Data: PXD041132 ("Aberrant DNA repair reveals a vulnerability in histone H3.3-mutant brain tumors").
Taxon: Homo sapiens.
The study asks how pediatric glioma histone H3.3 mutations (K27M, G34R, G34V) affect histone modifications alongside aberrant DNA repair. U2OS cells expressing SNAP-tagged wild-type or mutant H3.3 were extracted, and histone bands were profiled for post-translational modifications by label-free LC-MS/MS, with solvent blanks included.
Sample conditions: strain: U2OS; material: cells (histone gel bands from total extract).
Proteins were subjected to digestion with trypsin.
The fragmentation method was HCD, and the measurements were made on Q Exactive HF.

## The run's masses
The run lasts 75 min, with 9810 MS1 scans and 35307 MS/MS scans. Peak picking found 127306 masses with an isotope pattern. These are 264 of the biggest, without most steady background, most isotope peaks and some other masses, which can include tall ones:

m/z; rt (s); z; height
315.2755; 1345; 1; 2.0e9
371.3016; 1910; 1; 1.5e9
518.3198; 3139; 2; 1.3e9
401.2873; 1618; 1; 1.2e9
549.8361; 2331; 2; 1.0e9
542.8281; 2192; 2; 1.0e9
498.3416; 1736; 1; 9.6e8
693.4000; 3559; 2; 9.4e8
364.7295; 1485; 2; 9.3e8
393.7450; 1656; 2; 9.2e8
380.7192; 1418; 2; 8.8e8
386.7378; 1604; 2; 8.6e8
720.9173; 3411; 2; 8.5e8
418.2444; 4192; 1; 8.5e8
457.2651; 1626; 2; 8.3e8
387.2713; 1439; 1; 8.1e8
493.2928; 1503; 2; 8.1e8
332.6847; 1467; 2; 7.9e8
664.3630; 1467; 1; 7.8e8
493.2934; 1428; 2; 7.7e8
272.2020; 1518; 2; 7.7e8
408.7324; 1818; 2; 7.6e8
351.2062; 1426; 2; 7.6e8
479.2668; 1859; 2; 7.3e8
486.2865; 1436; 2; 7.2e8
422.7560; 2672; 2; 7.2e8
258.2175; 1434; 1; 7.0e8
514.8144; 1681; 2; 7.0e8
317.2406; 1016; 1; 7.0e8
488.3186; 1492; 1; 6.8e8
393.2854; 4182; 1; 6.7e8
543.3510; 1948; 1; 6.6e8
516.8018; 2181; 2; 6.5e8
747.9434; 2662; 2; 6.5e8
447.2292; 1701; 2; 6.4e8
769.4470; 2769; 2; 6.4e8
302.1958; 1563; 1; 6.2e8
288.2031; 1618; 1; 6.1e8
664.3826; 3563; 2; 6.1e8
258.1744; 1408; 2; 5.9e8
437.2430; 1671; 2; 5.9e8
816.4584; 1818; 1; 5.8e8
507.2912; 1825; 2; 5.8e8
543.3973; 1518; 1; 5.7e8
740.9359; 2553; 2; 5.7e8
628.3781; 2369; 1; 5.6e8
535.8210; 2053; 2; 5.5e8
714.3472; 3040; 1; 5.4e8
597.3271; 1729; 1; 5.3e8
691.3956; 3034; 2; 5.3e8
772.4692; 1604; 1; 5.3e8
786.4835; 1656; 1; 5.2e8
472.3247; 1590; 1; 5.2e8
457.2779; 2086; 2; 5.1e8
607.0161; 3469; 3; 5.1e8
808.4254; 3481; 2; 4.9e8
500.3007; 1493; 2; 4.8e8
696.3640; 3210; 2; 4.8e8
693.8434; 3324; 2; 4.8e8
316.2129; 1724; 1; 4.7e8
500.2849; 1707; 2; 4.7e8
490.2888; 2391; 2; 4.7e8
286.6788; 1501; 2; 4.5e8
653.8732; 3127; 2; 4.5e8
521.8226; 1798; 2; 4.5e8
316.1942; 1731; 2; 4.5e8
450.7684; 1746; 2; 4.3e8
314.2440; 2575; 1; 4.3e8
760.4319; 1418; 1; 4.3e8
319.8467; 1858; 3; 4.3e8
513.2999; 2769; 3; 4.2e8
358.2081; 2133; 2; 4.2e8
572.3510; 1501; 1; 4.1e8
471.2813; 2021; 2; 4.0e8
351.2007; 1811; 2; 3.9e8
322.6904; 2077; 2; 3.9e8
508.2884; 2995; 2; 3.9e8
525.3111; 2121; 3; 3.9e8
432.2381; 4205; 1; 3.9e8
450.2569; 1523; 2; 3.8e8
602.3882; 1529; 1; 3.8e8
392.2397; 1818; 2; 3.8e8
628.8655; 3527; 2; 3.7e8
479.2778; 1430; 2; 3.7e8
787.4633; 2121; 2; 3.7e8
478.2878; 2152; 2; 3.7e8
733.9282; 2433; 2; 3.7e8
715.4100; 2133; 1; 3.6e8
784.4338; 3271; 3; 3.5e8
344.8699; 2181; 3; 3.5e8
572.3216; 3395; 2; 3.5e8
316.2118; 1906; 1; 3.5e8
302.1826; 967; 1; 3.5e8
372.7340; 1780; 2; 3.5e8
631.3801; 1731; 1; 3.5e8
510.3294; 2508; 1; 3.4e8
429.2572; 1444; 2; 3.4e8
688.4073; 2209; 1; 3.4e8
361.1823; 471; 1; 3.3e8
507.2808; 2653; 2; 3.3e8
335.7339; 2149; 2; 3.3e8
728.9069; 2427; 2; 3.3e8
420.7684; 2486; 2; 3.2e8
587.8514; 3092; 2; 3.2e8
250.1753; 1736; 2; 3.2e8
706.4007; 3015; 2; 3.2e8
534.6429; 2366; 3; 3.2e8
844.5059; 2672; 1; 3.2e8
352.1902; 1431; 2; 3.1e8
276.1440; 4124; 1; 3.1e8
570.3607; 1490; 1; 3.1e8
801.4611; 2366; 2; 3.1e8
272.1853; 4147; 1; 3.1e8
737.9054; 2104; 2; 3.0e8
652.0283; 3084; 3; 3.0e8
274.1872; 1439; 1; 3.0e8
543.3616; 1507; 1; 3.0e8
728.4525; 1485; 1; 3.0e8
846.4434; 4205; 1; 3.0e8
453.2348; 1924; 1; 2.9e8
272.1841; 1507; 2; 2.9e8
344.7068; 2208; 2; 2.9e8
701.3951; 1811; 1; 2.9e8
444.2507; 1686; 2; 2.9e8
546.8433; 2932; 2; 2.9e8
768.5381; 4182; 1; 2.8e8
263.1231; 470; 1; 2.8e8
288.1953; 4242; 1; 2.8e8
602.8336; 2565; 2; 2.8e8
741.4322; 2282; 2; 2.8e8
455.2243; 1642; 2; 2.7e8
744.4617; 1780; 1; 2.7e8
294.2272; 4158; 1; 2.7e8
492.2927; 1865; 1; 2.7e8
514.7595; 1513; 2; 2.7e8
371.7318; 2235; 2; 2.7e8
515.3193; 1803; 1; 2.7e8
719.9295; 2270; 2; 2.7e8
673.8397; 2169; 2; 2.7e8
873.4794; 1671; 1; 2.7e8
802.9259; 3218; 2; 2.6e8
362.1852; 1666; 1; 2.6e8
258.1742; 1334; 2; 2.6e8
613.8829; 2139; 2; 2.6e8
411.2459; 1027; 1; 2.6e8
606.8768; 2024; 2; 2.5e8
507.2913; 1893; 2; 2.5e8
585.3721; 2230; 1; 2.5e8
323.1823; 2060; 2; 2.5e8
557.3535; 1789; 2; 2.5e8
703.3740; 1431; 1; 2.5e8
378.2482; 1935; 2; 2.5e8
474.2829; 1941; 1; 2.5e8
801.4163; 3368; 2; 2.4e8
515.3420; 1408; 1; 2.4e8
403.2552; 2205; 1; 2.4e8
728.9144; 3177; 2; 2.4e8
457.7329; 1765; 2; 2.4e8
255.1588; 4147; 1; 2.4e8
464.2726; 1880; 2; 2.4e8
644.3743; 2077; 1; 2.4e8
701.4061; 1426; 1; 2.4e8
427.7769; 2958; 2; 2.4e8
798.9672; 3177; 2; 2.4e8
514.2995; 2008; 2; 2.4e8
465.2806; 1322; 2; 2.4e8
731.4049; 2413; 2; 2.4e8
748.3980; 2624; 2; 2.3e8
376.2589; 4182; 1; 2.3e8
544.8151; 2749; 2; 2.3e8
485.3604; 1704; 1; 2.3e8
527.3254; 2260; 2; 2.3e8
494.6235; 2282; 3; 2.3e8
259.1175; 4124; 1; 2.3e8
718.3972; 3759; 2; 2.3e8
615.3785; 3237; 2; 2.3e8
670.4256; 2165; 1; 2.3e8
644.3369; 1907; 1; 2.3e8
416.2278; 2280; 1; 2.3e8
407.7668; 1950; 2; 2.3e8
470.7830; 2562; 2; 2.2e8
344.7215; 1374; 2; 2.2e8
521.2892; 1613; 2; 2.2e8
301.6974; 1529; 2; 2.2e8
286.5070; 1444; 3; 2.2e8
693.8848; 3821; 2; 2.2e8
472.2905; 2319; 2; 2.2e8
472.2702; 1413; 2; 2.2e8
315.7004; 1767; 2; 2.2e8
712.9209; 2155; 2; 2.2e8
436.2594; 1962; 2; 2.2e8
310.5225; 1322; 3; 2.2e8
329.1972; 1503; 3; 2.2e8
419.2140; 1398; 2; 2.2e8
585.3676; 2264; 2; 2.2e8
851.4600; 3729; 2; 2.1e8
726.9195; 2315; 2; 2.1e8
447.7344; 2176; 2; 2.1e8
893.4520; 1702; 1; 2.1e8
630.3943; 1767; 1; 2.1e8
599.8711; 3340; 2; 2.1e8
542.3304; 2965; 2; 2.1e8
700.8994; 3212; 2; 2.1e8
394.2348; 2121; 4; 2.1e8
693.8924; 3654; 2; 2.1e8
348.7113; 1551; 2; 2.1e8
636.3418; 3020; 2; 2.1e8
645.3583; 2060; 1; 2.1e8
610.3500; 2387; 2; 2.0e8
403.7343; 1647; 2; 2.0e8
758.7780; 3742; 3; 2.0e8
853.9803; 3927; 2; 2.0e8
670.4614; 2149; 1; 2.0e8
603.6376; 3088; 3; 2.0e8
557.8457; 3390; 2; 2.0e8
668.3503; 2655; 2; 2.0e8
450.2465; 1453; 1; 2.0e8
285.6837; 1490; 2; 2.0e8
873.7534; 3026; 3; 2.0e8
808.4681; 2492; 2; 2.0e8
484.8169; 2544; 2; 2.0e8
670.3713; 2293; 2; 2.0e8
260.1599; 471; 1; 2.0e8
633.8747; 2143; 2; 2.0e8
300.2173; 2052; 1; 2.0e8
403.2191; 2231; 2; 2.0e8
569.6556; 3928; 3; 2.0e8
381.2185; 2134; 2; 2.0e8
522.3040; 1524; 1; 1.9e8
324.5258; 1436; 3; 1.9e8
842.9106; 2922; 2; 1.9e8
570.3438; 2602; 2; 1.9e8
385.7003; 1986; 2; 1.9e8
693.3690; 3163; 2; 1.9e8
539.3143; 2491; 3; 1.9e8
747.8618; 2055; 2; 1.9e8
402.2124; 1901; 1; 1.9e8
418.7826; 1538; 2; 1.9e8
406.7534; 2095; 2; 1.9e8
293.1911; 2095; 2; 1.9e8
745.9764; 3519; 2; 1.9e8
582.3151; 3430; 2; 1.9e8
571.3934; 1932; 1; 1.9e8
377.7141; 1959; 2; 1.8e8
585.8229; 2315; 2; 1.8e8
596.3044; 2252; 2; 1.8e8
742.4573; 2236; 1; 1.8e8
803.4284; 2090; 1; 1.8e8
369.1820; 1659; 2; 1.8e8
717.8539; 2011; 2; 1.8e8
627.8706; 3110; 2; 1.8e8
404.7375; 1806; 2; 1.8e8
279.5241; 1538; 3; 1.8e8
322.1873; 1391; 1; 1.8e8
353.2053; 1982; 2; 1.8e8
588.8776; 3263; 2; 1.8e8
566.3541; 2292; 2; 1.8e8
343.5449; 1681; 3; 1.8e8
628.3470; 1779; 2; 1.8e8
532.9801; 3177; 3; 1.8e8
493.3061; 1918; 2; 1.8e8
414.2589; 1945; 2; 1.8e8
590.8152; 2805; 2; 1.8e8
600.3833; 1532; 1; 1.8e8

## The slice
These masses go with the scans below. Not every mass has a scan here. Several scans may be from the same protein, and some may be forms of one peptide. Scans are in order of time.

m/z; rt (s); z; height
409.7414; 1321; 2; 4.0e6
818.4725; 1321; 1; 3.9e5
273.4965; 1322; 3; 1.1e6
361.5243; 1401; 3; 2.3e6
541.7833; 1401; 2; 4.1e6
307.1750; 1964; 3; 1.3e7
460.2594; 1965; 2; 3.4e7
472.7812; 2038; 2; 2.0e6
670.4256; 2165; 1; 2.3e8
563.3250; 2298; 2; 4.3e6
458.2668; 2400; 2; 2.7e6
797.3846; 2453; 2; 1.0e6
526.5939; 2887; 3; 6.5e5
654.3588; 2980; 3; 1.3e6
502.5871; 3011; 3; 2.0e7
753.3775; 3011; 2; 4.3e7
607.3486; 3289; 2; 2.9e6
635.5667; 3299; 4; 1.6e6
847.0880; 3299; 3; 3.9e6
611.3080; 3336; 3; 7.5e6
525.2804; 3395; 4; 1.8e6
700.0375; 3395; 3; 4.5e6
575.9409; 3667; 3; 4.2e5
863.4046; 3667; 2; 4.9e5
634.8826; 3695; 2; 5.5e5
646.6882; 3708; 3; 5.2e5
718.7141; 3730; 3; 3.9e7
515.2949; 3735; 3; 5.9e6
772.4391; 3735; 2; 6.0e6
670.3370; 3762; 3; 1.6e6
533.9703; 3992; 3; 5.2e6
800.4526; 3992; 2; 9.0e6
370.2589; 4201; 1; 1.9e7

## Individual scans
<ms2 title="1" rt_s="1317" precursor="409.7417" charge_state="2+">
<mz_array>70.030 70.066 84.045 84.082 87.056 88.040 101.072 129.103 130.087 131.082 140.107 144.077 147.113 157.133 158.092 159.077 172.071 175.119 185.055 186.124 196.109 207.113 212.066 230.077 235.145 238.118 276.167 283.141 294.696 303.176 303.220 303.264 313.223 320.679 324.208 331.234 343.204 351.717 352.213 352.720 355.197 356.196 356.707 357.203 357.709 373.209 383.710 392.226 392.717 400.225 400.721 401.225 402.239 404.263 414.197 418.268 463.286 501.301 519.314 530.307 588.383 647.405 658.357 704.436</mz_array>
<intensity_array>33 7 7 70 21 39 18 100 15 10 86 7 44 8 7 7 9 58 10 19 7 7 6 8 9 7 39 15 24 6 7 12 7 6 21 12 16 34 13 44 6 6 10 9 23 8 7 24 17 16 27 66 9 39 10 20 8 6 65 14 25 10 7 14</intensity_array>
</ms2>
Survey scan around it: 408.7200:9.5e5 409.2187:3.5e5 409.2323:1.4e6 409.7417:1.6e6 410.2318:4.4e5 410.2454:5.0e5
Peak identities: y1+ +K 147.113 | y2+ +K[Propionyl] 331.234 | y3+ +S 418.268 | y4+ +T 519.314 | y5+ +K 647.405 | y5++ 324.208 | y6+ +G 704.436 | y6++ 352.720 | b2+ +NG 172.071 | y1-H2O+ 129.103 | y1-NH3+ 130.087 | y2-H2O+ 313.223 | y4-H2O+ 501.301 | b3-NH3+ 283.141 | a1+ 87.056 | a2+ 144.077 | parent-NH3++ 401.225 | internal TSK[Propionyl]-H2O 355.197 | internal TSK[Propionyl] 373.209 | Imm-K-NH3 84.082
Best match: NGKTSK[Propionyl]K
Probability: 90%

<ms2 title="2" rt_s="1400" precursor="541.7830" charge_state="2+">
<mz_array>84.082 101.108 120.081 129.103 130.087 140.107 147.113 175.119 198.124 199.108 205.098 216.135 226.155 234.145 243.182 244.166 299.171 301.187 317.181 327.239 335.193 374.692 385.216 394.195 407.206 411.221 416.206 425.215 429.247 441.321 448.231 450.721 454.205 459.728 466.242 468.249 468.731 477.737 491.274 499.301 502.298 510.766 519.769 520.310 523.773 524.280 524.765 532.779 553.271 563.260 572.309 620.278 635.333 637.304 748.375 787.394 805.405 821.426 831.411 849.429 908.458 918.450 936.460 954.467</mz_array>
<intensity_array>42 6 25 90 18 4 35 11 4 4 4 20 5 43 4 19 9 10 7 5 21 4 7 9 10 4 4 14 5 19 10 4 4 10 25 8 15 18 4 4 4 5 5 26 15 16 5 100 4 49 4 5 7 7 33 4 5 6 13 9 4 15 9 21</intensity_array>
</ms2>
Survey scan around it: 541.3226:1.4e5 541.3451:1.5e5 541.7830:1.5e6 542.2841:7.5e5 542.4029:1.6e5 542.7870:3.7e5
Peak identities: y1+ +K 147.113 | y2+ +S 234.145 | y3+ +T 335.193 | y5+ +GK 520.310 | y6+ +N[Deamidated] 635.333 | y9++ +GSR 468.249 | b2+ +FG 205.098 | b4+ +SR 448.231 | b5+ +N[Deamidated] 563.260 | b6+ +G 620.278 | b7+ +K 748.375 | b7++ 374.692 | b8+ +T 849.429 | b8++ 425.215 | b9+ +S 936.460 | b9++ 468.731 | y1-H2O+ 129.103 | y1-NH3+ 130.087 | y2-H2O+ 216.135 | y3-H2O+ 317.181 | y5-H2O+ 502.298 | b8-H2O+ 831.411 | b8-H2O++ 416.206 | b9-H2O+ 918.450 | b9-H2O++ 459.728 | a8+ 821.426 | a9+ 908.458 | parent-H2O++ 532.779 | Imm-K-NH3 84.082 | Imm-K 101.108 | Imm-F 120.081
Best match: FGSRN[Deamidated]GKTSK
Probability: 99%

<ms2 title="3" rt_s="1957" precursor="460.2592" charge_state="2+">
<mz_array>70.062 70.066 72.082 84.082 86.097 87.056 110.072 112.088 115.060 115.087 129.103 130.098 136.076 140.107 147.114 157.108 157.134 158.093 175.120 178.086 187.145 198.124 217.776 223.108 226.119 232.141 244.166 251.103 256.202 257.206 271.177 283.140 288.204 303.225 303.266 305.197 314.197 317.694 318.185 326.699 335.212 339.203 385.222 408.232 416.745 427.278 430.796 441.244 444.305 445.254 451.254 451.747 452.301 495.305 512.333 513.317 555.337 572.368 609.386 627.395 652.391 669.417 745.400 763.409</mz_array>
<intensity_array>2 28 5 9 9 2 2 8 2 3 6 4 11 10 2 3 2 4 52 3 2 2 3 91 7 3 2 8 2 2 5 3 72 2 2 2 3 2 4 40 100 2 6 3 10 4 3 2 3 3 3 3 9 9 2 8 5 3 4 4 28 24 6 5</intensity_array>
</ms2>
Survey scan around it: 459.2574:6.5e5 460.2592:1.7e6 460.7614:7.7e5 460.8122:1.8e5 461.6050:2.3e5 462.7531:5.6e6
Peak identities: y1+ +R 175.120 | y3+ +LR 444.305 | y4+ +Q 572.368 | y5+ +P 669.417 | y5++ 335.212 | y6++ +Y 416.745 | b2+ +SY 251.103 | b6+ 745.400 | y1-H2O+ 157.108 | y1-NH3+ 158.093 | y2-NH3+ 314.197 | y3-NH3+ 427.278 | y4-NH3+ 555.337 | y5-NH3+ 652.391 | y5-NH3++ 326.699 | y6-NH3++ 408.232 | a2+ 223.108 | parent-H2O++ 451.254 | parent-NH3++ 451.747 | internal PQ-CO 198.124 | internal PQ 226.119 | internal PQL 339.203 | internal PQLR 495.305 | Imm-P 70.066 | Imm-L/I 86.097 | Imm-R-NH3 112.088 | Imm-Y 136.076
Best match: SYPQLRR
Probability: 90%

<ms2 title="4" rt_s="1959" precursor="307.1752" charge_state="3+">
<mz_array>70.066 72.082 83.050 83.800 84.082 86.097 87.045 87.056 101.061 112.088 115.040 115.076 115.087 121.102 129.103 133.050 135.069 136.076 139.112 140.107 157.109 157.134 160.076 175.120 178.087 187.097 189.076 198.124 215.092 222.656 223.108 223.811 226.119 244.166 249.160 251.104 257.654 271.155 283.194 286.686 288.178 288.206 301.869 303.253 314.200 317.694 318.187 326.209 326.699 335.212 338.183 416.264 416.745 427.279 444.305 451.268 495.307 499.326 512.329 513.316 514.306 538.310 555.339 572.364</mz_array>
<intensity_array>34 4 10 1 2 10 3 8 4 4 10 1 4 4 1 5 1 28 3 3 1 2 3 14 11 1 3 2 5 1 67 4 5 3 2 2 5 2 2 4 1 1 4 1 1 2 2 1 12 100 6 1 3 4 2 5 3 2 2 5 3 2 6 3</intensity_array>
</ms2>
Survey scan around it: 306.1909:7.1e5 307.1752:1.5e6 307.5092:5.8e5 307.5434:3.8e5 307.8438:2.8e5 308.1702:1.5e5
The same neutral mass as scan 3, in a different charge state and at about the same time. The peaks in common include scan 3's b2+, y1+, y3+, y4+, y5++ and y6++.
Peak identities: y1+ +R 175.120 | y3+ +LR 444.305 | y3++ 222.656 | y4+ +Q 572.364 | y4++ 286.686 | y5++ +P 335.212 | y5+++ 223.811 | y6++ +Y 416.745 | b2+ +SY 251.104 | y1-H2O+ 157.109 | y3-NH3+ 427.279 | y4-NH3+ 555.339 | y5-NH3++ 326.699 | a2+ 223.108 | internal PQ-CO 198.124 | internal PQ 226.119 | internal PQLR 495.307 | Imm-P 70.066 | Imm-L/I 86.097 | Imm-R-NH3 112.088 | Imm-Y 136.076
Best match: SYPQLRR
Probability: 98%

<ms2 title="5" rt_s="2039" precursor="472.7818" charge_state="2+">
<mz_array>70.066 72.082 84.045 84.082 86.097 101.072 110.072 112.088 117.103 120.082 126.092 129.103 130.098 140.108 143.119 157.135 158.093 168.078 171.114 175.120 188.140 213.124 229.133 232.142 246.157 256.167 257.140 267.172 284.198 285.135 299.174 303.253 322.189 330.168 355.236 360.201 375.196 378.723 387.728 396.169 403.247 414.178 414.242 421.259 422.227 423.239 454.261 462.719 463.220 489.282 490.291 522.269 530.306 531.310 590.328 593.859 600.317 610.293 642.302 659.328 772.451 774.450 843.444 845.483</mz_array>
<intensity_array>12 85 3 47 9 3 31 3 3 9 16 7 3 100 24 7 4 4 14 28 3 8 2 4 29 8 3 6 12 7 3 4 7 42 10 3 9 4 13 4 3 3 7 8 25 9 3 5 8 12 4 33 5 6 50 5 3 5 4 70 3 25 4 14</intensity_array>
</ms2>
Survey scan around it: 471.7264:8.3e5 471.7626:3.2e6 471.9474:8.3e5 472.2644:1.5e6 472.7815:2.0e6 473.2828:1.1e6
Peak identities: y1+ +R 175.120 | y4+ +NSL 489.282 | y5+ +T 590.328 | y6+ +K[Propionyl] 774.450 | y6++ 387.728 | y7+ +A 845.483 | b2+ +VA 171.114 | b3+ +K[Propionyl] 355.236 | y1-NH3+ 158.093 | y6-H2O++ 378.723 | y7-H2O++ 414.242 | a2+ 143.119 | Imm-V 72.082 | Imm-L/I 86.097 | Imm-R-NH3 112.088
Best match: VAK[Propionyl]TNSLR
Probability: 90%

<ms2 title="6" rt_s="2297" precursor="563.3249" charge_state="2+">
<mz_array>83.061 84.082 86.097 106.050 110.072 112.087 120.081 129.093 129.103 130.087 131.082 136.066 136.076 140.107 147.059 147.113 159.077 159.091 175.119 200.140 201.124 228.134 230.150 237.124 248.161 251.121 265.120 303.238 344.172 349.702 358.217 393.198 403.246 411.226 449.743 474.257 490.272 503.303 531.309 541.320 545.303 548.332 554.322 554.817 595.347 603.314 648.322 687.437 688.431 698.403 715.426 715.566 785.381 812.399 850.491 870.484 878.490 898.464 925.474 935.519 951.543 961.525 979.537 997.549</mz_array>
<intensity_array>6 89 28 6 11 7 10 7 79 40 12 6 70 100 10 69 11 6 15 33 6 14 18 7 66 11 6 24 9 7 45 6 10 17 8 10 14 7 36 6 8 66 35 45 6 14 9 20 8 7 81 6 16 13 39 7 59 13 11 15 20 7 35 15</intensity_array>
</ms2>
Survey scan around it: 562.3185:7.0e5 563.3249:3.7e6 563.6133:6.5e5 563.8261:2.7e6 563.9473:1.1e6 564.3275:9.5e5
Peak identities: y1+ +K 147.113 | y2+ +T 248.161 | y3+ +Y 411.226 | y4+ +K[Propionyl] 595.347 | b3+ +RVF 403.246 | b4+ +Q 531.309 | b5+ +K[Propionyl] 715.426 | b5++ 358.217 | b6+ +Y 878.490 | b7+ +T 979.537 | b7++ 490.272 | y1-H2O+ 129.103 | y1-NH3+ 130.087 | y2-H2O+ 230.150 | b5-NH3+ 698.403 | b5-NH3++ 349.702 | b7-H2O+ 961.525 | a5+ 687.437 | a6+ 850.491 | a7+ 951.543 | parent-H2O++ 554.322 | parent-NH3++ 554.817 | internal YT-CO 237.124 | internal YT 265.120 | Imm-K-NH3 84.082 | Imm-R-NH3 112.087 | Imm-F 120.081 | Imm-Y 136.076
Best match: RVFQK[Propionyl]YTK
Probability: 90%

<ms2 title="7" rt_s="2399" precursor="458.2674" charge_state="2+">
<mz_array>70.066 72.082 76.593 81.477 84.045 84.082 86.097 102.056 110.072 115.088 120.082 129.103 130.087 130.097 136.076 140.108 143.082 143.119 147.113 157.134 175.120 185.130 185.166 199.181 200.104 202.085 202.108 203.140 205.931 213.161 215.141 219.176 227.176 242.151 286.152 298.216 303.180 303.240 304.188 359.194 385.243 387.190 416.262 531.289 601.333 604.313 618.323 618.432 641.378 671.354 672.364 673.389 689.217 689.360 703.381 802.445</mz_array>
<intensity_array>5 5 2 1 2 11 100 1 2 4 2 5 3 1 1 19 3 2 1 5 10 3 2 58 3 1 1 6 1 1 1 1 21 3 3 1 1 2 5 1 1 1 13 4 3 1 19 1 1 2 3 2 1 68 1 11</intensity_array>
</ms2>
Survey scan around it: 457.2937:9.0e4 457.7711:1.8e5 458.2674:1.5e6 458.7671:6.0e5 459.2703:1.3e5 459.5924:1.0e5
Peak identities: y1+ +R 175.120 | y2+ +Q 303.180 | y3+ +L 416.262 | y4+ +D 531.289 | y5+ +S 618.323 | y6+ +A 689.360 | y7+ +L 802.445 | b2+ +LL 227.176 | b3+ +A 298.216 | b4+ +S 385.243 | y2-NH3+ 286.152 | y6-H2O+ 671.354 | a2+ 199.181 | internal LA-CO 157.134 | internal LA 185.130 | internal LQ 242.151 | internal LASD 387.190 | Imm-Q-NH3 84.045 | Imm-L/I 86.097
Best match: LLASDLQR
Probability: 99%

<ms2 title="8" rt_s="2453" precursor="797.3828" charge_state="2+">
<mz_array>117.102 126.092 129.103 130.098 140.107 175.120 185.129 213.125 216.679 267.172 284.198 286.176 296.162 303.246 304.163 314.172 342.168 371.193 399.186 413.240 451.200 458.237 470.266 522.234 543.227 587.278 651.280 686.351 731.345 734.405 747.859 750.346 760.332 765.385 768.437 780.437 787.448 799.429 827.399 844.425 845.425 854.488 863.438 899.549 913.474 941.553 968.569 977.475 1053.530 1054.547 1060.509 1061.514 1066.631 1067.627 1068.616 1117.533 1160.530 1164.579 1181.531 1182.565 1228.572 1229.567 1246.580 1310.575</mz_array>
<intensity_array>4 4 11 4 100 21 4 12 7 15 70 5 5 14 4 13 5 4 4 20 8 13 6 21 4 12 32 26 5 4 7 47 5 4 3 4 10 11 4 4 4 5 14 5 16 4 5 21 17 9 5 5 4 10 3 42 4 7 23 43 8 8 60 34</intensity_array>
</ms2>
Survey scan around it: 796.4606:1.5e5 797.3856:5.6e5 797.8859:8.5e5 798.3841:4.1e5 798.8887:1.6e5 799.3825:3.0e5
Peak identities: y1+ +R 175.120 | y2+ +E 304.163 | y3+ +M[Oxidation] 451.200 | y4+ +A 522.234 | y5+ +E 651.280 | y6+ +V 750.346 | y7+ +I 863.438 | y8+ +N 977.475 | y12++ 747.859 | b6+ 731.345 | b7+ +I 844.425 | y4-CH4SO+ 458.237 | y5-CH4SO+ 587.278 | y6-CH4SO+ 686.351 | y7-H2O+ 845.425 | y8-CH4SO+ 913.474 | b7-NH3+ 827.399 | b9-H2O+ 1054.547 | parent-CH4SO++ 765.385 | internal IVEA 413.240
Best match: VK[Lactyl]EGMNIVEAM[Oxidation]ER
Probability: 65%

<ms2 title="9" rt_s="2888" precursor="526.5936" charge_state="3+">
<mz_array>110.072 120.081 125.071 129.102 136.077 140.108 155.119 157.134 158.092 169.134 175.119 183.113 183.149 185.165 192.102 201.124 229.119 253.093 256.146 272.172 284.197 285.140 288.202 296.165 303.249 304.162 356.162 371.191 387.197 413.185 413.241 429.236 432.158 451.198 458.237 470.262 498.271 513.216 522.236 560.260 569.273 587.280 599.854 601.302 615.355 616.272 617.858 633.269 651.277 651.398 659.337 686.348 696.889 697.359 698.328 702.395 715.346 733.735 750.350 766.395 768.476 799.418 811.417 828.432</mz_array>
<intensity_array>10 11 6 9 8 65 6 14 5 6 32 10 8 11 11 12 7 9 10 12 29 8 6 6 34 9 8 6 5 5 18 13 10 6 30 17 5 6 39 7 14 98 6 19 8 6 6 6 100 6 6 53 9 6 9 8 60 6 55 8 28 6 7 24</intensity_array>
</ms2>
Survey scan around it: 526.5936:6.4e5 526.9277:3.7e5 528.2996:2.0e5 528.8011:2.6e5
Peak identities: y1+ +R 175.119 | y2+ +E 304.162 | y3+ +M[Oxidation] 451.198 | y4+ +A 522.236 | y5+ +E 651.277 | y6+ +V 750.350 | b2+ +VK[Propionyl] 284.197 | b3+ +E 413.241 | b4+ +G 470.262 | b5+ +M 601.302 | b6+ +N 715.346 | b7+ +I 828.432 | y1-NH3+ 158.092 | y3-CH4SO+ 387.197 | y4-CH4SO+ 458.237 | y5-CH4SO+ 587.280 | y5-H2O+ 633.269 | y6-CH4SO+ 686.348 | internal VE-CO 201.124 | internal VE 229.119 | internal K[Propionyl]EG 371.191 | internal EGMN 432.158
Best match: VK[Propionyl]EGMNIVEAM[Oxidation]ER
Probability: 65%

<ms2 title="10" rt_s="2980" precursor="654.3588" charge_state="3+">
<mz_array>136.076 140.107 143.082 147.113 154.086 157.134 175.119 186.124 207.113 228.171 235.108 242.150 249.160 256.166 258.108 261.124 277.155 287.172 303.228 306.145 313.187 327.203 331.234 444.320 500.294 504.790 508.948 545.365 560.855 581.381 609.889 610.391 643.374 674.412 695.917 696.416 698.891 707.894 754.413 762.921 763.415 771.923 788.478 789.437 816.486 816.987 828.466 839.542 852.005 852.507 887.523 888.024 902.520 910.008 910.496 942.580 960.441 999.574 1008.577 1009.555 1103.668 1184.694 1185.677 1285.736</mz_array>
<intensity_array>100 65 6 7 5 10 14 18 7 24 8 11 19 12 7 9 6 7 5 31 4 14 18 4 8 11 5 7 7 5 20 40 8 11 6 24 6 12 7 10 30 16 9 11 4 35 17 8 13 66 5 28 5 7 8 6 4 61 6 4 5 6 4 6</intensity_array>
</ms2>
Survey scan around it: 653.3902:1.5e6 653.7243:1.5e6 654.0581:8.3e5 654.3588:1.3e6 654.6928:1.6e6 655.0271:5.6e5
Peak identities: y1+ +K 147.113 | y2+ +K[Propionyl] 331.234 | y3+ +L 444.320 | y4+ +T 545.365 | y5+ +E 674.412 | y6+ +D 789.437 | y7+ +L 902.520 | y8+ +P 999.574 | y8++ 500.294 | y10+ +GK 1184.694 | y11+ +T 1285.736 | y11++ 643.374 | y12++ +E 707.894 | y13++ +Q 771.923 | y14++ +L 828.466 | y15++ +Y 910.008 | b2+ +AA 143.082 | b3+ +Y 306.145 | y12-H2O++ 698.891 | y13-H2O++ 762.921 | y13-NH3++ 763.415 | internal GK 186.124 | internal AY-CO 207.113 | internal AY 235.108 | internal LQ 242.150 | internal YL-CO 249.160 | internal QE 258.108 | internal YL 277.155 | internal TGK 287.172 | Imm-Y 136.076
Best match: AAYLQETGKPLDETLK[Propionyl]K
Probability: 90%

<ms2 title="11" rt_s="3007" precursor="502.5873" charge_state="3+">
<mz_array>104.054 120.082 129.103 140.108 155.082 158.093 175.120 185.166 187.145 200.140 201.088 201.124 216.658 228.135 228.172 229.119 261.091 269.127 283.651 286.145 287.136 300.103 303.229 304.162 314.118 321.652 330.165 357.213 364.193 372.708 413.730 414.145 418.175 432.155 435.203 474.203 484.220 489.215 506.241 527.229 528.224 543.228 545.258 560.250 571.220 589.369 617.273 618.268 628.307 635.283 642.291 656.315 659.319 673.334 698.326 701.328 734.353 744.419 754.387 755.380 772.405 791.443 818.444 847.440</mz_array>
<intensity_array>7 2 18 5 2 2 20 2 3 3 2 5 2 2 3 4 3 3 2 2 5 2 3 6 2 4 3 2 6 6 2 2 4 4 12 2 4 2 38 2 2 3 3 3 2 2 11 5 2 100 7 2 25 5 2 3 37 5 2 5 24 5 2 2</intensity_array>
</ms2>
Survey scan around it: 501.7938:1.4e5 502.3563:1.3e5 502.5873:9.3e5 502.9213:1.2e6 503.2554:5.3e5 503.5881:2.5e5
Peak identities: y1+ +R 175.120 | y2+ +E 304.162 | y3+ +M 435.203 | y4+ +A 506.241 | y5+ +E 635.283 | y6+ +V 734.353 | y7+ +I 847.440 | b2+ +VK 228.172 | b3+ +E 357.213 | b6+ +GMN 659.319 | b6++ 330.165 | b7+ +I 772.405 | y1-NH3+ 158.093 | y2-NH3+ 287.136 | y3-NH3+ 418.175 | y4-NH3+ 489.215 | y5-H2O+ 617.273 | b6-NH3+ 642.291 | b6-NH3++ 321.652 | b7-H2O+ 754.387 | b7-NH3+ 755.380 | internal NI-CO 200.140 | internal EA 201.088 | internal VE-CO 201.124 | internal NI 228.135 | internal VE 229.119 | internal ME 261.091 | internal EGMN 432.155 | Imm-M 104.054
Best match: VKEGMNIVEAMER
Probability: 95%

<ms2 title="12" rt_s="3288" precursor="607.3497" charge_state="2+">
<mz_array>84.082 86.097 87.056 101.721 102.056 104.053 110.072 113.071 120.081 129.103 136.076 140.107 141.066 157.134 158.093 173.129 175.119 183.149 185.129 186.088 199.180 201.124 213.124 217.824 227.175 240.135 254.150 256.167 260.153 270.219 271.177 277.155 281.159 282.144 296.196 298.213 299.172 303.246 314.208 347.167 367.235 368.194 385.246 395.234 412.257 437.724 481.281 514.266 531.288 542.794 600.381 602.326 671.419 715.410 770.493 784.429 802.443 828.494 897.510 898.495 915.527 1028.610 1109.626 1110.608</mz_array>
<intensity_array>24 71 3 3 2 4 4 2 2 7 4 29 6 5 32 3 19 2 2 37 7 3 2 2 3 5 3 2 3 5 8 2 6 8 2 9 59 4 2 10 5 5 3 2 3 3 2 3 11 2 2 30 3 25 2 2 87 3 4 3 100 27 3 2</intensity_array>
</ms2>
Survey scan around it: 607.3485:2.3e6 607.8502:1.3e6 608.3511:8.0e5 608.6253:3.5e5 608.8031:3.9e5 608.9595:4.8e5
Peak identities: y1+ +R 175.119 | y3+ +GD 347.167 | y4+ +K[Propionyl] 531.288 | y5+ +A 602.326 | y6+ +L 715.410 | y7+ +S 802.443 | y8+ +L 915.527 | y9+ +L 1028.610 | b2+ +NA 186.088 | b3+ +L 299.172 | b4+ +L 412.257 | y4-NH3+ 514.266 | y7-H2O+ 784.429 | y8-H2O+ 897.510 | y8-NH3+ 898.495 | b3-H2O+ 281.159 | b3-NH3+ 282.144 | b4-NH3+ 395.234 | b5-H2O+ 481.281 | a1+ 87.056 | a2+ 158.093 | a3+ 271.177 | internal AL-CO 157.134 | internal LS-CO 173.129 | internal AL 185.129 | internal LL-CO 199.180 | internal LS 201.124 | internal LL 227.175 | internal AK[Propionyl] 256.167 | internal LLS-H2O 296.196 | internal ALL 298.213 | internal LLS 314.208 | internal ALLS 385.246 | Imm-L/I 86.097
Best match: NALLSLAK[Propionyl]GDR
Probability: 90%

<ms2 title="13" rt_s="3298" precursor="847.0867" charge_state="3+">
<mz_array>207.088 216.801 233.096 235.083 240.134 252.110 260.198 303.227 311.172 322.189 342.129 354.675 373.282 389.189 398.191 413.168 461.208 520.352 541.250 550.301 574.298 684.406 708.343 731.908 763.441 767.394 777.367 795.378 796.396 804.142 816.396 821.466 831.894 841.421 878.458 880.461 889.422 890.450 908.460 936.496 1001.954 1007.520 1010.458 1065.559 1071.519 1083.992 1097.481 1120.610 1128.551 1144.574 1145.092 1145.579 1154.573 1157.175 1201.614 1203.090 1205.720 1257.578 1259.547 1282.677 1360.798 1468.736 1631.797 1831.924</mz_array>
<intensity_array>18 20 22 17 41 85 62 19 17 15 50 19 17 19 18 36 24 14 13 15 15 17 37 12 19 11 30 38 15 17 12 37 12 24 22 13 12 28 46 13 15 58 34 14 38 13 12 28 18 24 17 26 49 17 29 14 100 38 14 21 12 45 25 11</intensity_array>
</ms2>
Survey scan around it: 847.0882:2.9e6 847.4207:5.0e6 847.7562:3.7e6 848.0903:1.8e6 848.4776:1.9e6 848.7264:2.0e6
Peak identities: y2+ +LK 260.198 | y3+ +I 373.282 | y4+ +F 520.352 | y6+ +EN 763.441 | y7+ +D 878.458 | y8+ +E 1007.520 | y9+ +F 1154.573 | y10+ +K 1282.677 | y12+ +GE 1468.736 | y13+ +Y 1631.797 | y13++ 816.396 | y15+ +SI 1831.924 | y18++ +GGK[Propionyl] 1065.559 | y20++ +GT 1144.574 | y21++ +N 1201.614 | b2+ +HN 252.110 | b7+ 708.343 | b7++ 354.675 | b8+ +S 795.378 | b8++ 398.191 | b9+ +I 908.460 | b10+ +Y 1071.519 | b11+ +G 1128.551 | b12+ +E 1257.578 | b18++ 1010.458 | b19++ +F 1083.992 | b2-NH3+ 235.083 | b8-H2O+ 777.367 | b8-H2O++ 389.189 | b9-H2O+ 890.450 | b18-NH3++ 1001.954 | a9+ 880.461 | parent-NH3+++ 841.421
Best match: HNGTGGK[Propionyl]SIYGEKFEDENFILK
Probability: 90%

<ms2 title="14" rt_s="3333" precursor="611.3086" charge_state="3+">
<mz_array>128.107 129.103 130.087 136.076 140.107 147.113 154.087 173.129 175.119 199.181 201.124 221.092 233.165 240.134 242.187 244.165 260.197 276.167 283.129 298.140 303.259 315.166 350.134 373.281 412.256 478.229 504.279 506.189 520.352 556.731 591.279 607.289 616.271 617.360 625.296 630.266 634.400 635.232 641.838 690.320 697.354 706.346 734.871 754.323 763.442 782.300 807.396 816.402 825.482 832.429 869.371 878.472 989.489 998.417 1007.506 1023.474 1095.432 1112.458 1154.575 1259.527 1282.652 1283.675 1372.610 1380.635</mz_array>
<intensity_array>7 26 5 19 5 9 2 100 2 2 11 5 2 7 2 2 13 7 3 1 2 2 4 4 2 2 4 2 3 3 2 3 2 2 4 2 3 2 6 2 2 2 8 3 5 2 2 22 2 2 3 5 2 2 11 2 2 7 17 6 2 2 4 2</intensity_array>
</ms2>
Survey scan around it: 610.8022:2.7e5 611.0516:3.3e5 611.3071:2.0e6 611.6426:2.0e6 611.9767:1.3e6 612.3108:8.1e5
Relative to scan 13, this peptide measures about 707.33 Da lighter. The peaks in common include scan 13's y2+, y3+, y4+, y6+, y8+, y9+ and y13++. Moved by the same mass: scan 13's b9+ to 201.124 (b2+ here).
Peak identities: y1+ +K 147.113 | y2+ +L 260.197 | y3+ +I 373.281 | y4+ +F 520.352 | y6+ +EN 763.442 | y8+ +ED 1007.506 | y9+ +F 1154.575 | y10++ +K 641.838 | y12++ +GE 734.871 | y13++ +Y 816.402 | b2+ +SI 201.124 | y1-H2O+ 129.103 | y1-NH3+ 130.087 | y2-H2O+ 242.187 | y8-H2O+ 989.489 | y11-H2O++ 697.354 | a2+ 173.129 | internal YG 221.092 | internal GEK 315.166 | internal YGE 350.134 | internal YGEK 478.229 | internal DENF 506.189 | Imm-Y 136.076
Best match: SIYGEKFEDENFILK
Probability: 99%

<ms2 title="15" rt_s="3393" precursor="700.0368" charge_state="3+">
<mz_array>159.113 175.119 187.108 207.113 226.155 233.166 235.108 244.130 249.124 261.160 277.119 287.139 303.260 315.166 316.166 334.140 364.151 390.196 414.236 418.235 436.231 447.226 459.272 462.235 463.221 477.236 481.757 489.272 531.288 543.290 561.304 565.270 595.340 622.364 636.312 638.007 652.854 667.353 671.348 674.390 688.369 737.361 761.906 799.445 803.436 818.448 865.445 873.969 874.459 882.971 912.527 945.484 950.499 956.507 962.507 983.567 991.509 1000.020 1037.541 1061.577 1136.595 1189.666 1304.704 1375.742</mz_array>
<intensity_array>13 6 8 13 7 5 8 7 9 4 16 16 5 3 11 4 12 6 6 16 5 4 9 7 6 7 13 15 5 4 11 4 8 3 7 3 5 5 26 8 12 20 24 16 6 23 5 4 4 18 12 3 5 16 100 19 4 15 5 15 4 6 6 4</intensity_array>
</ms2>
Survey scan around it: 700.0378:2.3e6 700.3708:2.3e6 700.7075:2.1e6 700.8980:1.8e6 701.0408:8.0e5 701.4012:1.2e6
Peak identities: y1+ +R 175.119 | y3+ +NF 436.231 | y4+ +E 565.270 | y5+ +A 636.312 | y6+ +T 737.361 | y8+ +PK 962.507 | y8++ 481.757 | y9+ +V 1061.577 | y9++ 531.288 | y10+ +K 1189.666 | y10++ 595.340 | y11+ +D 1304.704 | y11++ 652.854 | y12+ +A 1375.742 | y12++ 688.369 | y13++ +F 761.906 | y14++ +L 818.448 | y15++ +E 882.971 | y16++ +F 956.507 | y16+++ 638.007 | y17++ +S 1000.020 | b2+ +VS 187.108 | b4+ +FE 463.221 | b9+ 1037.541 | b10+ +V 1136.595 | y8-NH3+ 945.484 | y15-H2O++ 873.969 | y15-NH3++ 874.459 | y17-NH3++ 991.509 | b3-H2O+ 316.166 | a2+ 159.113 | internal SF-CO 207.113 | internal PK 226.155 | internal LF-CO 233.166 | internal SF 235.108 | internal DK 244.130 | internal FE-CO 249.124 | internal LF 261.160 | internal FE 277.119 | internal ADK 315.166 | internal FAD 334.140 | internal SFE 364.151 | internal ADKV 414.236 | internal LFAD 447.226 | internal FADK 462.235 | internal SFEL 477.236
Best match: VSFELFADKVPKTAENFR
Probability: 99%

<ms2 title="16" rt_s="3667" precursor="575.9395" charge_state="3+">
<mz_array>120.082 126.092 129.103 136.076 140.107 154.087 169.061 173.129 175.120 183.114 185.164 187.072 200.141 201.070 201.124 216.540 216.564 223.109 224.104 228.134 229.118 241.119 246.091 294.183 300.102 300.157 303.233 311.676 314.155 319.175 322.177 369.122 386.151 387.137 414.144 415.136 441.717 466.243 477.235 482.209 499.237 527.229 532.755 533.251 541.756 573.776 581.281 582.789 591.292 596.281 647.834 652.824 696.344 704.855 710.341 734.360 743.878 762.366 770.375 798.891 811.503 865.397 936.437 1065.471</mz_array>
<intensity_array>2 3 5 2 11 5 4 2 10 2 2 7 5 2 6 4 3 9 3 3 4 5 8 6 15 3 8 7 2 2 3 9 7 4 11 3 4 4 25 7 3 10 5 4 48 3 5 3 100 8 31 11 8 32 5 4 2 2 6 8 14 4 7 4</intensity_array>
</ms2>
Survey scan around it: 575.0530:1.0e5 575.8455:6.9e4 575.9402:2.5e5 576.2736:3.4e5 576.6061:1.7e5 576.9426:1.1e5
Peak identities: y1+ +R 175.120 | y3+ +GS 319.175 | y4+ +F 466.243 | y5++ +R 311.676 | y7++ +ME 441.717 | y8++ +A 477.235 | y9++ +E 541.756 | y10++ +V 591.292 | y11++ +I 647.834 | y12++ +N 704.855 | y13++ +M 770.375 | y14++ +G 798.891 | b2+ +EG 187.072 | y6-NH3+ 734.360 | y7-NH3+ 865.397 | y8-NH3+ 936.437 | y9-NH3+ 1065.471 | y9-H2O++ 532.755 | y9-NH3++ 533.251 | y12-NH3++ 696.344 | b2-H2O+ 169.061 | b3-H2O+ 300.102 | b4-H2O+ 414.144 | b5-H2O+ 527.229 | internal NI-CO 200.141 | internal VE-CO 201.124 | internal NI 228.134 | internal VE 229.118 | internal MN 246.091 | internal VEA 300.157 | Imm-F 120.082
Best match: EGMNIVEAMERFGSR
Probability: 99%

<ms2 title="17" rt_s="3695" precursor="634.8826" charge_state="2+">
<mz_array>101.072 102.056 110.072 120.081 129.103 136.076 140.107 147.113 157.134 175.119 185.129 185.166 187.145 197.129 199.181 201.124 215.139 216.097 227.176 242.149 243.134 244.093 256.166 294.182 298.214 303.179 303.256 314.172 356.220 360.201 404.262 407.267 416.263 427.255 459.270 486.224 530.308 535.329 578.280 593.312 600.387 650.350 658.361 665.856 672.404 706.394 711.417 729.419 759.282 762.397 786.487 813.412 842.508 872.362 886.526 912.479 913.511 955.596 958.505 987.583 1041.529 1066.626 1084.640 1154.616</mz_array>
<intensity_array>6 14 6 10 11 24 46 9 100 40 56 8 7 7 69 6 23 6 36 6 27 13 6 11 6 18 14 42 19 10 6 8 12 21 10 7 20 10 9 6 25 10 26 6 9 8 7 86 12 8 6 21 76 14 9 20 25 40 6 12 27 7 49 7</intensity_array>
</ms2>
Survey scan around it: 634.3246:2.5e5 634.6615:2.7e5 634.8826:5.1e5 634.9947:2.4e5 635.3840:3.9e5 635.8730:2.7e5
Peak identities: y1+ +R 175.119 | y2+ +Q 303.179 | y3+ +L 416.263 | y4+ +K[Propionyl] 600.387 | y6+ +LE 842.508 | y7+ +L 955.596 | y8+ +E 1084.640 | b2+ +AI 185.129 | b3+ +E 314.172 | b4+ +L 427.255 | y5-H2O+ 711.417 | y8-H2O+ 1066.626 | a2+ 157.134 | internal LL-CO 199.181 | internal IE-CO 215.139 | internal LL 227.176 | internal LQ 242.149 | internal IE 243.134 | internal K[Propionyl]L 298.214 | internal IEL 356.220 | Imm-Q 101.072 | Imm-E 102.056
Best match: AIELLEK[Propionyl]LQR
Probability: 90%

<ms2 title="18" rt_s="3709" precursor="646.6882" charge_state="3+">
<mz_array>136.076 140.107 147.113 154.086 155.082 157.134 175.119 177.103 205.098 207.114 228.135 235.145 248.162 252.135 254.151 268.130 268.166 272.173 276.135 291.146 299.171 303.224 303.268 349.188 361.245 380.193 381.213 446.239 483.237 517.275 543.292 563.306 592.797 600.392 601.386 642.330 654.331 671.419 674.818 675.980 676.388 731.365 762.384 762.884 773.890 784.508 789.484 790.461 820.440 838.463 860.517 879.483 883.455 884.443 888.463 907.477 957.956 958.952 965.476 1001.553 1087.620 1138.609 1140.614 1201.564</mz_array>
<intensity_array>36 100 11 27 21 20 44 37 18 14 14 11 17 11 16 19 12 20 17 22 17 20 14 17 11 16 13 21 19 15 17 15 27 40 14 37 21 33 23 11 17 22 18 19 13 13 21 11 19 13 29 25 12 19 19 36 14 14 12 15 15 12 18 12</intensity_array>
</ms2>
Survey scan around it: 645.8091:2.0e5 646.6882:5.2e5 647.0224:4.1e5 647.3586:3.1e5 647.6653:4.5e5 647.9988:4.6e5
Peak identities: y1+ +K 147.113 | y2+ +T 248.162 | y3+ +L 361.245 | y5+ +SD 563.306 | y6+ +L 676.388 | y7+ +L 789.484 | y8+ +A 860.517 | y10+ +NI 1087.620 | y16++ 820.440 | b2+ +K[Propionyl]N 299.171 | b4++ +GG 207.114 | b9+ 965.476 | b9++ 483.237 | a1+ 157.134
Best match: K[Propionyl]NGGLGHMNIALLSDLTK
Probability: 90%

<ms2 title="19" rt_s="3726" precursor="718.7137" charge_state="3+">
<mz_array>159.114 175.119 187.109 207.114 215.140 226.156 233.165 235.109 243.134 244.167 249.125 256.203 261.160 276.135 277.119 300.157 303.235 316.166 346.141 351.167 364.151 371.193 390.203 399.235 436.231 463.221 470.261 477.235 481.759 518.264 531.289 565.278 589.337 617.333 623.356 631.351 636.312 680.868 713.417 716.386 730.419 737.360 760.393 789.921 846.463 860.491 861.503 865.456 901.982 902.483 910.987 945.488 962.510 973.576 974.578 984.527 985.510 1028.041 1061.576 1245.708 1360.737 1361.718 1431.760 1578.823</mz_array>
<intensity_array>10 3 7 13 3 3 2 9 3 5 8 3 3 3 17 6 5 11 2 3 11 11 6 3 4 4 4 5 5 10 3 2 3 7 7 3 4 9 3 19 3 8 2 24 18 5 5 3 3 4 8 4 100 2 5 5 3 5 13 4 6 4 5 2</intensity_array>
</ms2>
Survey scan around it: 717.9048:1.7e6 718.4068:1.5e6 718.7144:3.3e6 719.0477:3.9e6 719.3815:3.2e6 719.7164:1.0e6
Compared with scan 15, this peptide measures about 56.03 Da heavier. Recurring here: scan 15's y3+, y4+, y5+, y6+, y8+, y8++, y9+ and y9++. Moved by the same mass, divided by the ion's charge: scan 15's y10+ to 1245.708, y10++ to 623.356, y11+ to 1360.737, y11++ to 680.868, y12+ to 1431.760.
Peak identities: y1+ +R 175.119 | y3+ +NF 436.231 | y4+ +E 565.278 | y5+ +A 636.312 | y6+ +T 737.360 | y7+ +K 865.456 | y8+ +P 962.510 | y8++ 481.759 | y9+ +V 1061.576 | y9++ 531.289 | y10+ +K[Propionyl] 1245.708 | y10++ 623.356 | y11+ +D 1360.737 | y11++ 680.868 | y12+ +A 1431.760 | y12++ 716.386 | y13+ +F 1578.823 | y13++ 789.921 | y14++ +L 846.463 | y15++ +E 910.987 | y16++ +F 984.527 | y17++ +S 1028.041 | b2+ +VS 187.109 | b4+ +FE 463.221 | y8-NH3+ 945.488 | y15-H2O++ 901.982 | y15-NH3++ 902.483 | b3-H2O+ 316.166 | a2+ 159.114 | internal SF-CO 207.114 | internal EL-CO 215.140 | internal PK 226.156 | internal LF-CO 233.165 | internal SF 235.109 | internal EL 243.134 | internal FE-CO 249.125 | internal LF 261.160 | internal FE 277.119 | internal DK[Propionyl] 300.157 | internal SFE-H2O 346.141 | internal SFE 364.151 | internal ADK[Propionyl] 371.193 | internal FEL 390.203 | internal ADK[Propionyl]V 470.261 | internal SFEL 477.235 | internal FADK[Propionyl] 518.264
Best match: VSFELFADK[Propionyl]VPKTAENFR
Probability: 90%

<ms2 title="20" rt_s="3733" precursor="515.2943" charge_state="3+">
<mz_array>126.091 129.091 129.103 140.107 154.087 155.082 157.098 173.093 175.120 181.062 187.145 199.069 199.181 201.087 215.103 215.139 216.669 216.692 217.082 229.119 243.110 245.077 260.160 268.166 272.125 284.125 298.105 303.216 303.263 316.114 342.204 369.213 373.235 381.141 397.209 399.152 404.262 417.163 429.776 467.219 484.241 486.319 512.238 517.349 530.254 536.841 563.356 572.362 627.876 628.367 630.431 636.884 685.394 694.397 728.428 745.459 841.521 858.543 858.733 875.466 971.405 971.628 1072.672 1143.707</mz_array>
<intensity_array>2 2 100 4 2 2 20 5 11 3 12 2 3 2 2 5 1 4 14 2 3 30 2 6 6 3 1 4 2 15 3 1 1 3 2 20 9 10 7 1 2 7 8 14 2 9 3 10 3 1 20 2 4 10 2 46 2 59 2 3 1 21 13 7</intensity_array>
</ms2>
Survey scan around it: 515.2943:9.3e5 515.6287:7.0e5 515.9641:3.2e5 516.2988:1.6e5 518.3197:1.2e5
Peak identities: y1+ +R 175.120 | y2+ +K 303.216 | y3+ +T 404.262 | y4+ +L 517.349 | y5+ +I 630.431 | y6+ +D 745.459 | y6++ 373.235 | y7+ +I 858.543 | y7++ 429.776 | y8+ +I 971.628 | y8++ 486.319 | y9+ +T 1072.672 | y9++ 536.841 | y10+ +A 1143.707 | y10++ 572.362 | y11++ +E 636.884 | y12++ +D 694.397 | b2+ +GV 157.098 | b3+ +D 272.125 | b13++ 685.394 | y6-NH3+ 728.428 | y7-NH3+ 841.521 | y10-H2O++ 563.356 | y11-H2O++ 627.876 | y11-NH3++ 628.367 | a2+ 129.103 | internal AT-H2O 155.082 | internal AT 173.093 | internal TI-CO 187.145 | internal EA 201.087 | internal VD 215.103 | internal TI 215.139 | internal DE-CO 217.082 | internal ID 229.119 | internal DE 245.077 | internal DEA-H2O 298.105 | internal DEA 316.114 | internal IID 342.204 | internal DEAT 417.163
Best match: GVDEATIIDILTKR
Probability: 99%

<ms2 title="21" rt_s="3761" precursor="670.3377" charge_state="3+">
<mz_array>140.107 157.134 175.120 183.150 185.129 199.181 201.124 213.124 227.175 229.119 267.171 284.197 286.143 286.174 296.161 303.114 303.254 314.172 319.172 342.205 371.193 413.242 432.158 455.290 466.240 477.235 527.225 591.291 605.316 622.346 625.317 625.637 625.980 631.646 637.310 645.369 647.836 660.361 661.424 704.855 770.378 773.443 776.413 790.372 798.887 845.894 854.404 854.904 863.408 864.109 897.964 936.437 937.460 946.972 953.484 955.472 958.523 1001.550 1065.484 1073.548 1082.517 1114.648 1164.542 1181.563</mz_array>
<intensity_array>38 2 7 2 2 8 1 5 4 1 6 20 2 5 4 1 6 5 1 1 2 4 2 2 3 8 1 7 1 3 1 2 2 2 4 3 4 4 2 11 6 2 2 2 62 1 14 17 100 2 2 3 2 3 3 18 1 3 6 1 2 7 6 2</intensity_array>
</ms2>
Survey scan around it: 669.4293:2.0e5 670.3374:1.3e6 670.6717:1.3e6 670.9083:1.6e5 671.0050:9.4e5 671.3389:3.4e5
Compared with scan 16, this peptide measures about 283.19 Da heavier. Recurring here: scan 16's y3+, y4+, y8++, y10++, y11++, y12++, y13++ and y14++.
Peak identities: y1+ +R 175.120 | y3+ +GS 319.172 | y4+ +F 466.240 | y5+ +R 622.346 | y8++ +AME 477.235 | y9+ +E 1082.517 | y10+ +V 1181.563 | y10++ 591.291 | y11++ +I 647.836 | y12++ +N 704.855 | y13++ +M 770.378 | y14++ +G 798.887 | y15++ +E 863.408 | y16++ +K[Propionyl] 955.472 | b2+ +VK[Propionyl] 284.197 | b3+ +E 413.242 | y5-NH3+ 605.316 | y8-NH3+ 936.437 | y9-NH3+ 1065.484 | y10-NH3+ 1164.542 | y14-NH3++ 790.372 | y15-H2O++ 854.404 | y15-NH3++ 854.904 | y16-NH3++ 946.972 | b2-NH3+ 267.171 | internal VE-CO 201.124 | internal VE 229.119 | internal K[Propionyl]E-H2O 296.161 | internal GMN 303.114 | internal K[Propionyl]E 314.172 | internal IVE 342.205 | internal K[Propionyl]EG 371.193 | internal EGMN 432.158
Best match: VK[Propionyl]EGMNIVEAMERFGSR
Probability: 90%

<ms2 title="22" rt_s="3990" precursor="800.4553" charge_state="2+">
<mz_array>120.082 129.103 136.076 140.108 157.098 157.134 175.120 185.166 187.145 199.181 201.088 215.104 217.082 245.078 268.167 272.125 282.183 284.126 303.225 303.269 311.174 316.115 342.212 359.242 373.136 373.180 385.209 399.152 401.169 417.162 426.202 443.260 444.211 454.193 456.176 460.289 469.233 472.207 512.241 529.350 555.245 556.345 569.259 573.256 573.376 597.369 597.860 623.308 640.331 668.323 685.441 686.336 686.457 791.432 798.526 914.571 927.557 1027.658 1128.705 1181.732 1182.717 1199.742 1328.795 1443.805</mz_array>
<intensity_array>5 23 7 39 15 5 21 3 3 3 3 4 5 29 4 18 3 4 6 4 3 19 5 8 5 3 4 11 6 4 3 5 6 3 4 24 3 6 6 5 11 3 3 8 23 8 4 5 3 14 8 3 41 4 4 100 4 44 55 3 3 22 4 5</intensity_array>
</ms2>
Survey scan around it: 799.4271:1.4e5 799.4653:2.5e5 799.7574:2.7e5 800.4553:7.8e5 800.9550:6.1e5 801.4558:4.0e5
Against scan 20, this peptide measures about 56.03 Da heavier. Shared peaks include scan 20's b2+, b3+ and y1+. Moved by the same mass: that scan's y2+ to 359.242, y3+ to 460.289, y4+ to 573.376, y5+ to 686.457, y7+ to 914.571.
Peak identities: y1+ +R 175.120 | y2+ +K[Propionyl] 359.242 | y3+ +T 460.289 | y4+ +L 573.376 | y5+ +I 686.457 | y7+ +ID 914.571 | y8+ +I 1027.658 | y9+ +T 1128.705 | y10+ +A 1199.742 | y11+ +E 1328.795 | y12+ +D 1443.805 | b2+ +GV 157.098 | b3+ +D 272.125 | b4+ +E 401.169 | b5+ +A 472.207 | b6+ +T 573.256 | b7+ +I 686.336 | y2-NH3+ 342.212 | y3-NH3+ 443.260 | y4-NH3+ 556.345 | y10-H2O+ 1181.732 | y10-NH3+ 1182.717 | b5-H2O+ 454.193 | b6-H2O+ 555.245 | b7-H2O+ 668.323 | a2+ 129.103 | a5+ 444.211 | internal EA 201.088 | internal VD 215.104 | internal DE-CO 217.082 | internal DE 245.078 | internal DEA 316.115 | internal DEAT 417.162
Best match: GVDEATIIDILTK[Propionyl]R
Probability: 90%

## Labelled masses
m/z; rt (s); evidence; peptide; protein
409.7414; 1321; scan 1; NGKTSK[Propionyl]K; PPIA
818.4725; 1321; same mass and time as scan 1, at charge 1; NGKTSK[Propionyl]K; PPIA
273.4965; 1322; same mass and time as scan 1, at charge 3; NGKTSK[Propionyl]K; PPIA
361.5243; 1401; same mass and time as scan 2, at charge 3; FGSRN[Deamidated]GKTSK; PPIA
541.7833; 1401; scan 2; FGSRN[Deamidated]GKTSK; PPIA
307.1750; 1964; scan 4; SYPQLRR; ANXA1
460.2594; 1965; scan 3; SYPQLRR; ANXA1
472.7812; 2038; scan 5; VAK[Propionyl]TNSLR; CDCA8
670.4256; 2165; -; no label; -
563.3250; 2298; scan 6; RVFQK[Propionyl]YTK; ANXA1
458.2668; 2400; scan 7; LLASDLQR; CDCA8
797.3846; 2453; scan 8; VK[Lactyl]EGMNIVEAM[Oxidation]ER (uncertain); PPIA, if the peptide is right
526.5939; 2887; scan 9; VK[Propionyl]EGMNIVEAM[Oxidation]ER (uncertain); PPIA, if the peptide is right
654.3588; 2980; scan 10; AAYLQETGKPLDETLK[Propionyl]K; ANXA1
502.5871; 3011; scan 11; VKEGMNIVEAMER; PPIA
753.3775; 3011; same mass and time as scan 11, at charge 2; VKEGMNIVEAMER; PPIA
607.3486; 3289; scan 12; NALLSLAK[Propionyl]GDR; ANXA1
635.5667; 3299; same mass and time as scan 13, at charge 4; HNGTGGK[Propionyl]SIYGEKFEDENFILK; PPIA
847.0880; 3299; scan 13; HNGTGGK[Propionyl]SIYGEKFEDENFILK; PPIA
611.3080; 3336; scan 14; SIYGEKFEDENFILK; PPIA
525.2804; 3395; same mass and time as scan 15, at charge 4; VSFELFADKVPKTAENFR; PPIA
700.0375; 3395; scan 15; VSFELFADKVPKTAENFR; PPIA
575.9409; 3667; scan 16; EGMNIVEAMERFGSR; PPIA
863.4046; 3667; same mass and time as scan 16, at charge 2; EGMNIVEAMERFGSR; PPIA
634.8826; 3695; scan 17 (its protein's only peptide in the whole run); AIELLEK[Propionyl]LQR; LIN7C (rests on one peptide)
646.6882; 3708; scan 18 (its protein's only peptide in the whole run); K[Propionyl]NGGLGHMNIALLSDLTK; PRDX3 (rests on one peptide)
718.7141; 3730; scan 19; VSFELFADK[Propionyl]VPKTAENFR; PPIA
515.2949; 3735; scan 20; GVDEATIIDILTKR; ANXA1
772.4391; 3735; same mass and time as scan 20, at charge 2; GVDEATIIDILTKR; ANXA1
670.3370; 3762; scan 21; VK[Propionyl]EGMNIVEAMERFGSR; PPIA
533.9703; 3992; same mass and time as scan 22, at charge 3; GVDEATIIDILTK[Propionyl]R; ANXA1
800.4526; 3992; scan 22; GVDEATIIDILTK[Propionyl]R; ANXA1
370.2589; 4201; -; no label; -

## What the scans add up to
- Scans 1, 2, 11, 13, 14, 15, 16, 19 and 21: 8 peptides of Peptidyl-prolyl cis-trans isomerase A (PPIA, P62937). These scans cover residues 20-37, 70-91 and 132-155 of its 165 residues. Scans 8 and 9 may belong here too.
- Scans 3, 4, 6, 10, 12, 20 and 22: 5 peptides of Annexin A1 (ANXA1, P04083). These scans cover residues 59-72, 82-98, 178-188 and 229-242 of its 346 residues.
- Scans 5 and 7: 2 peptides of Borealin (CDCA8, Q53HL2). These scans cover residues 10-17 and 241-248 of its 280 residues.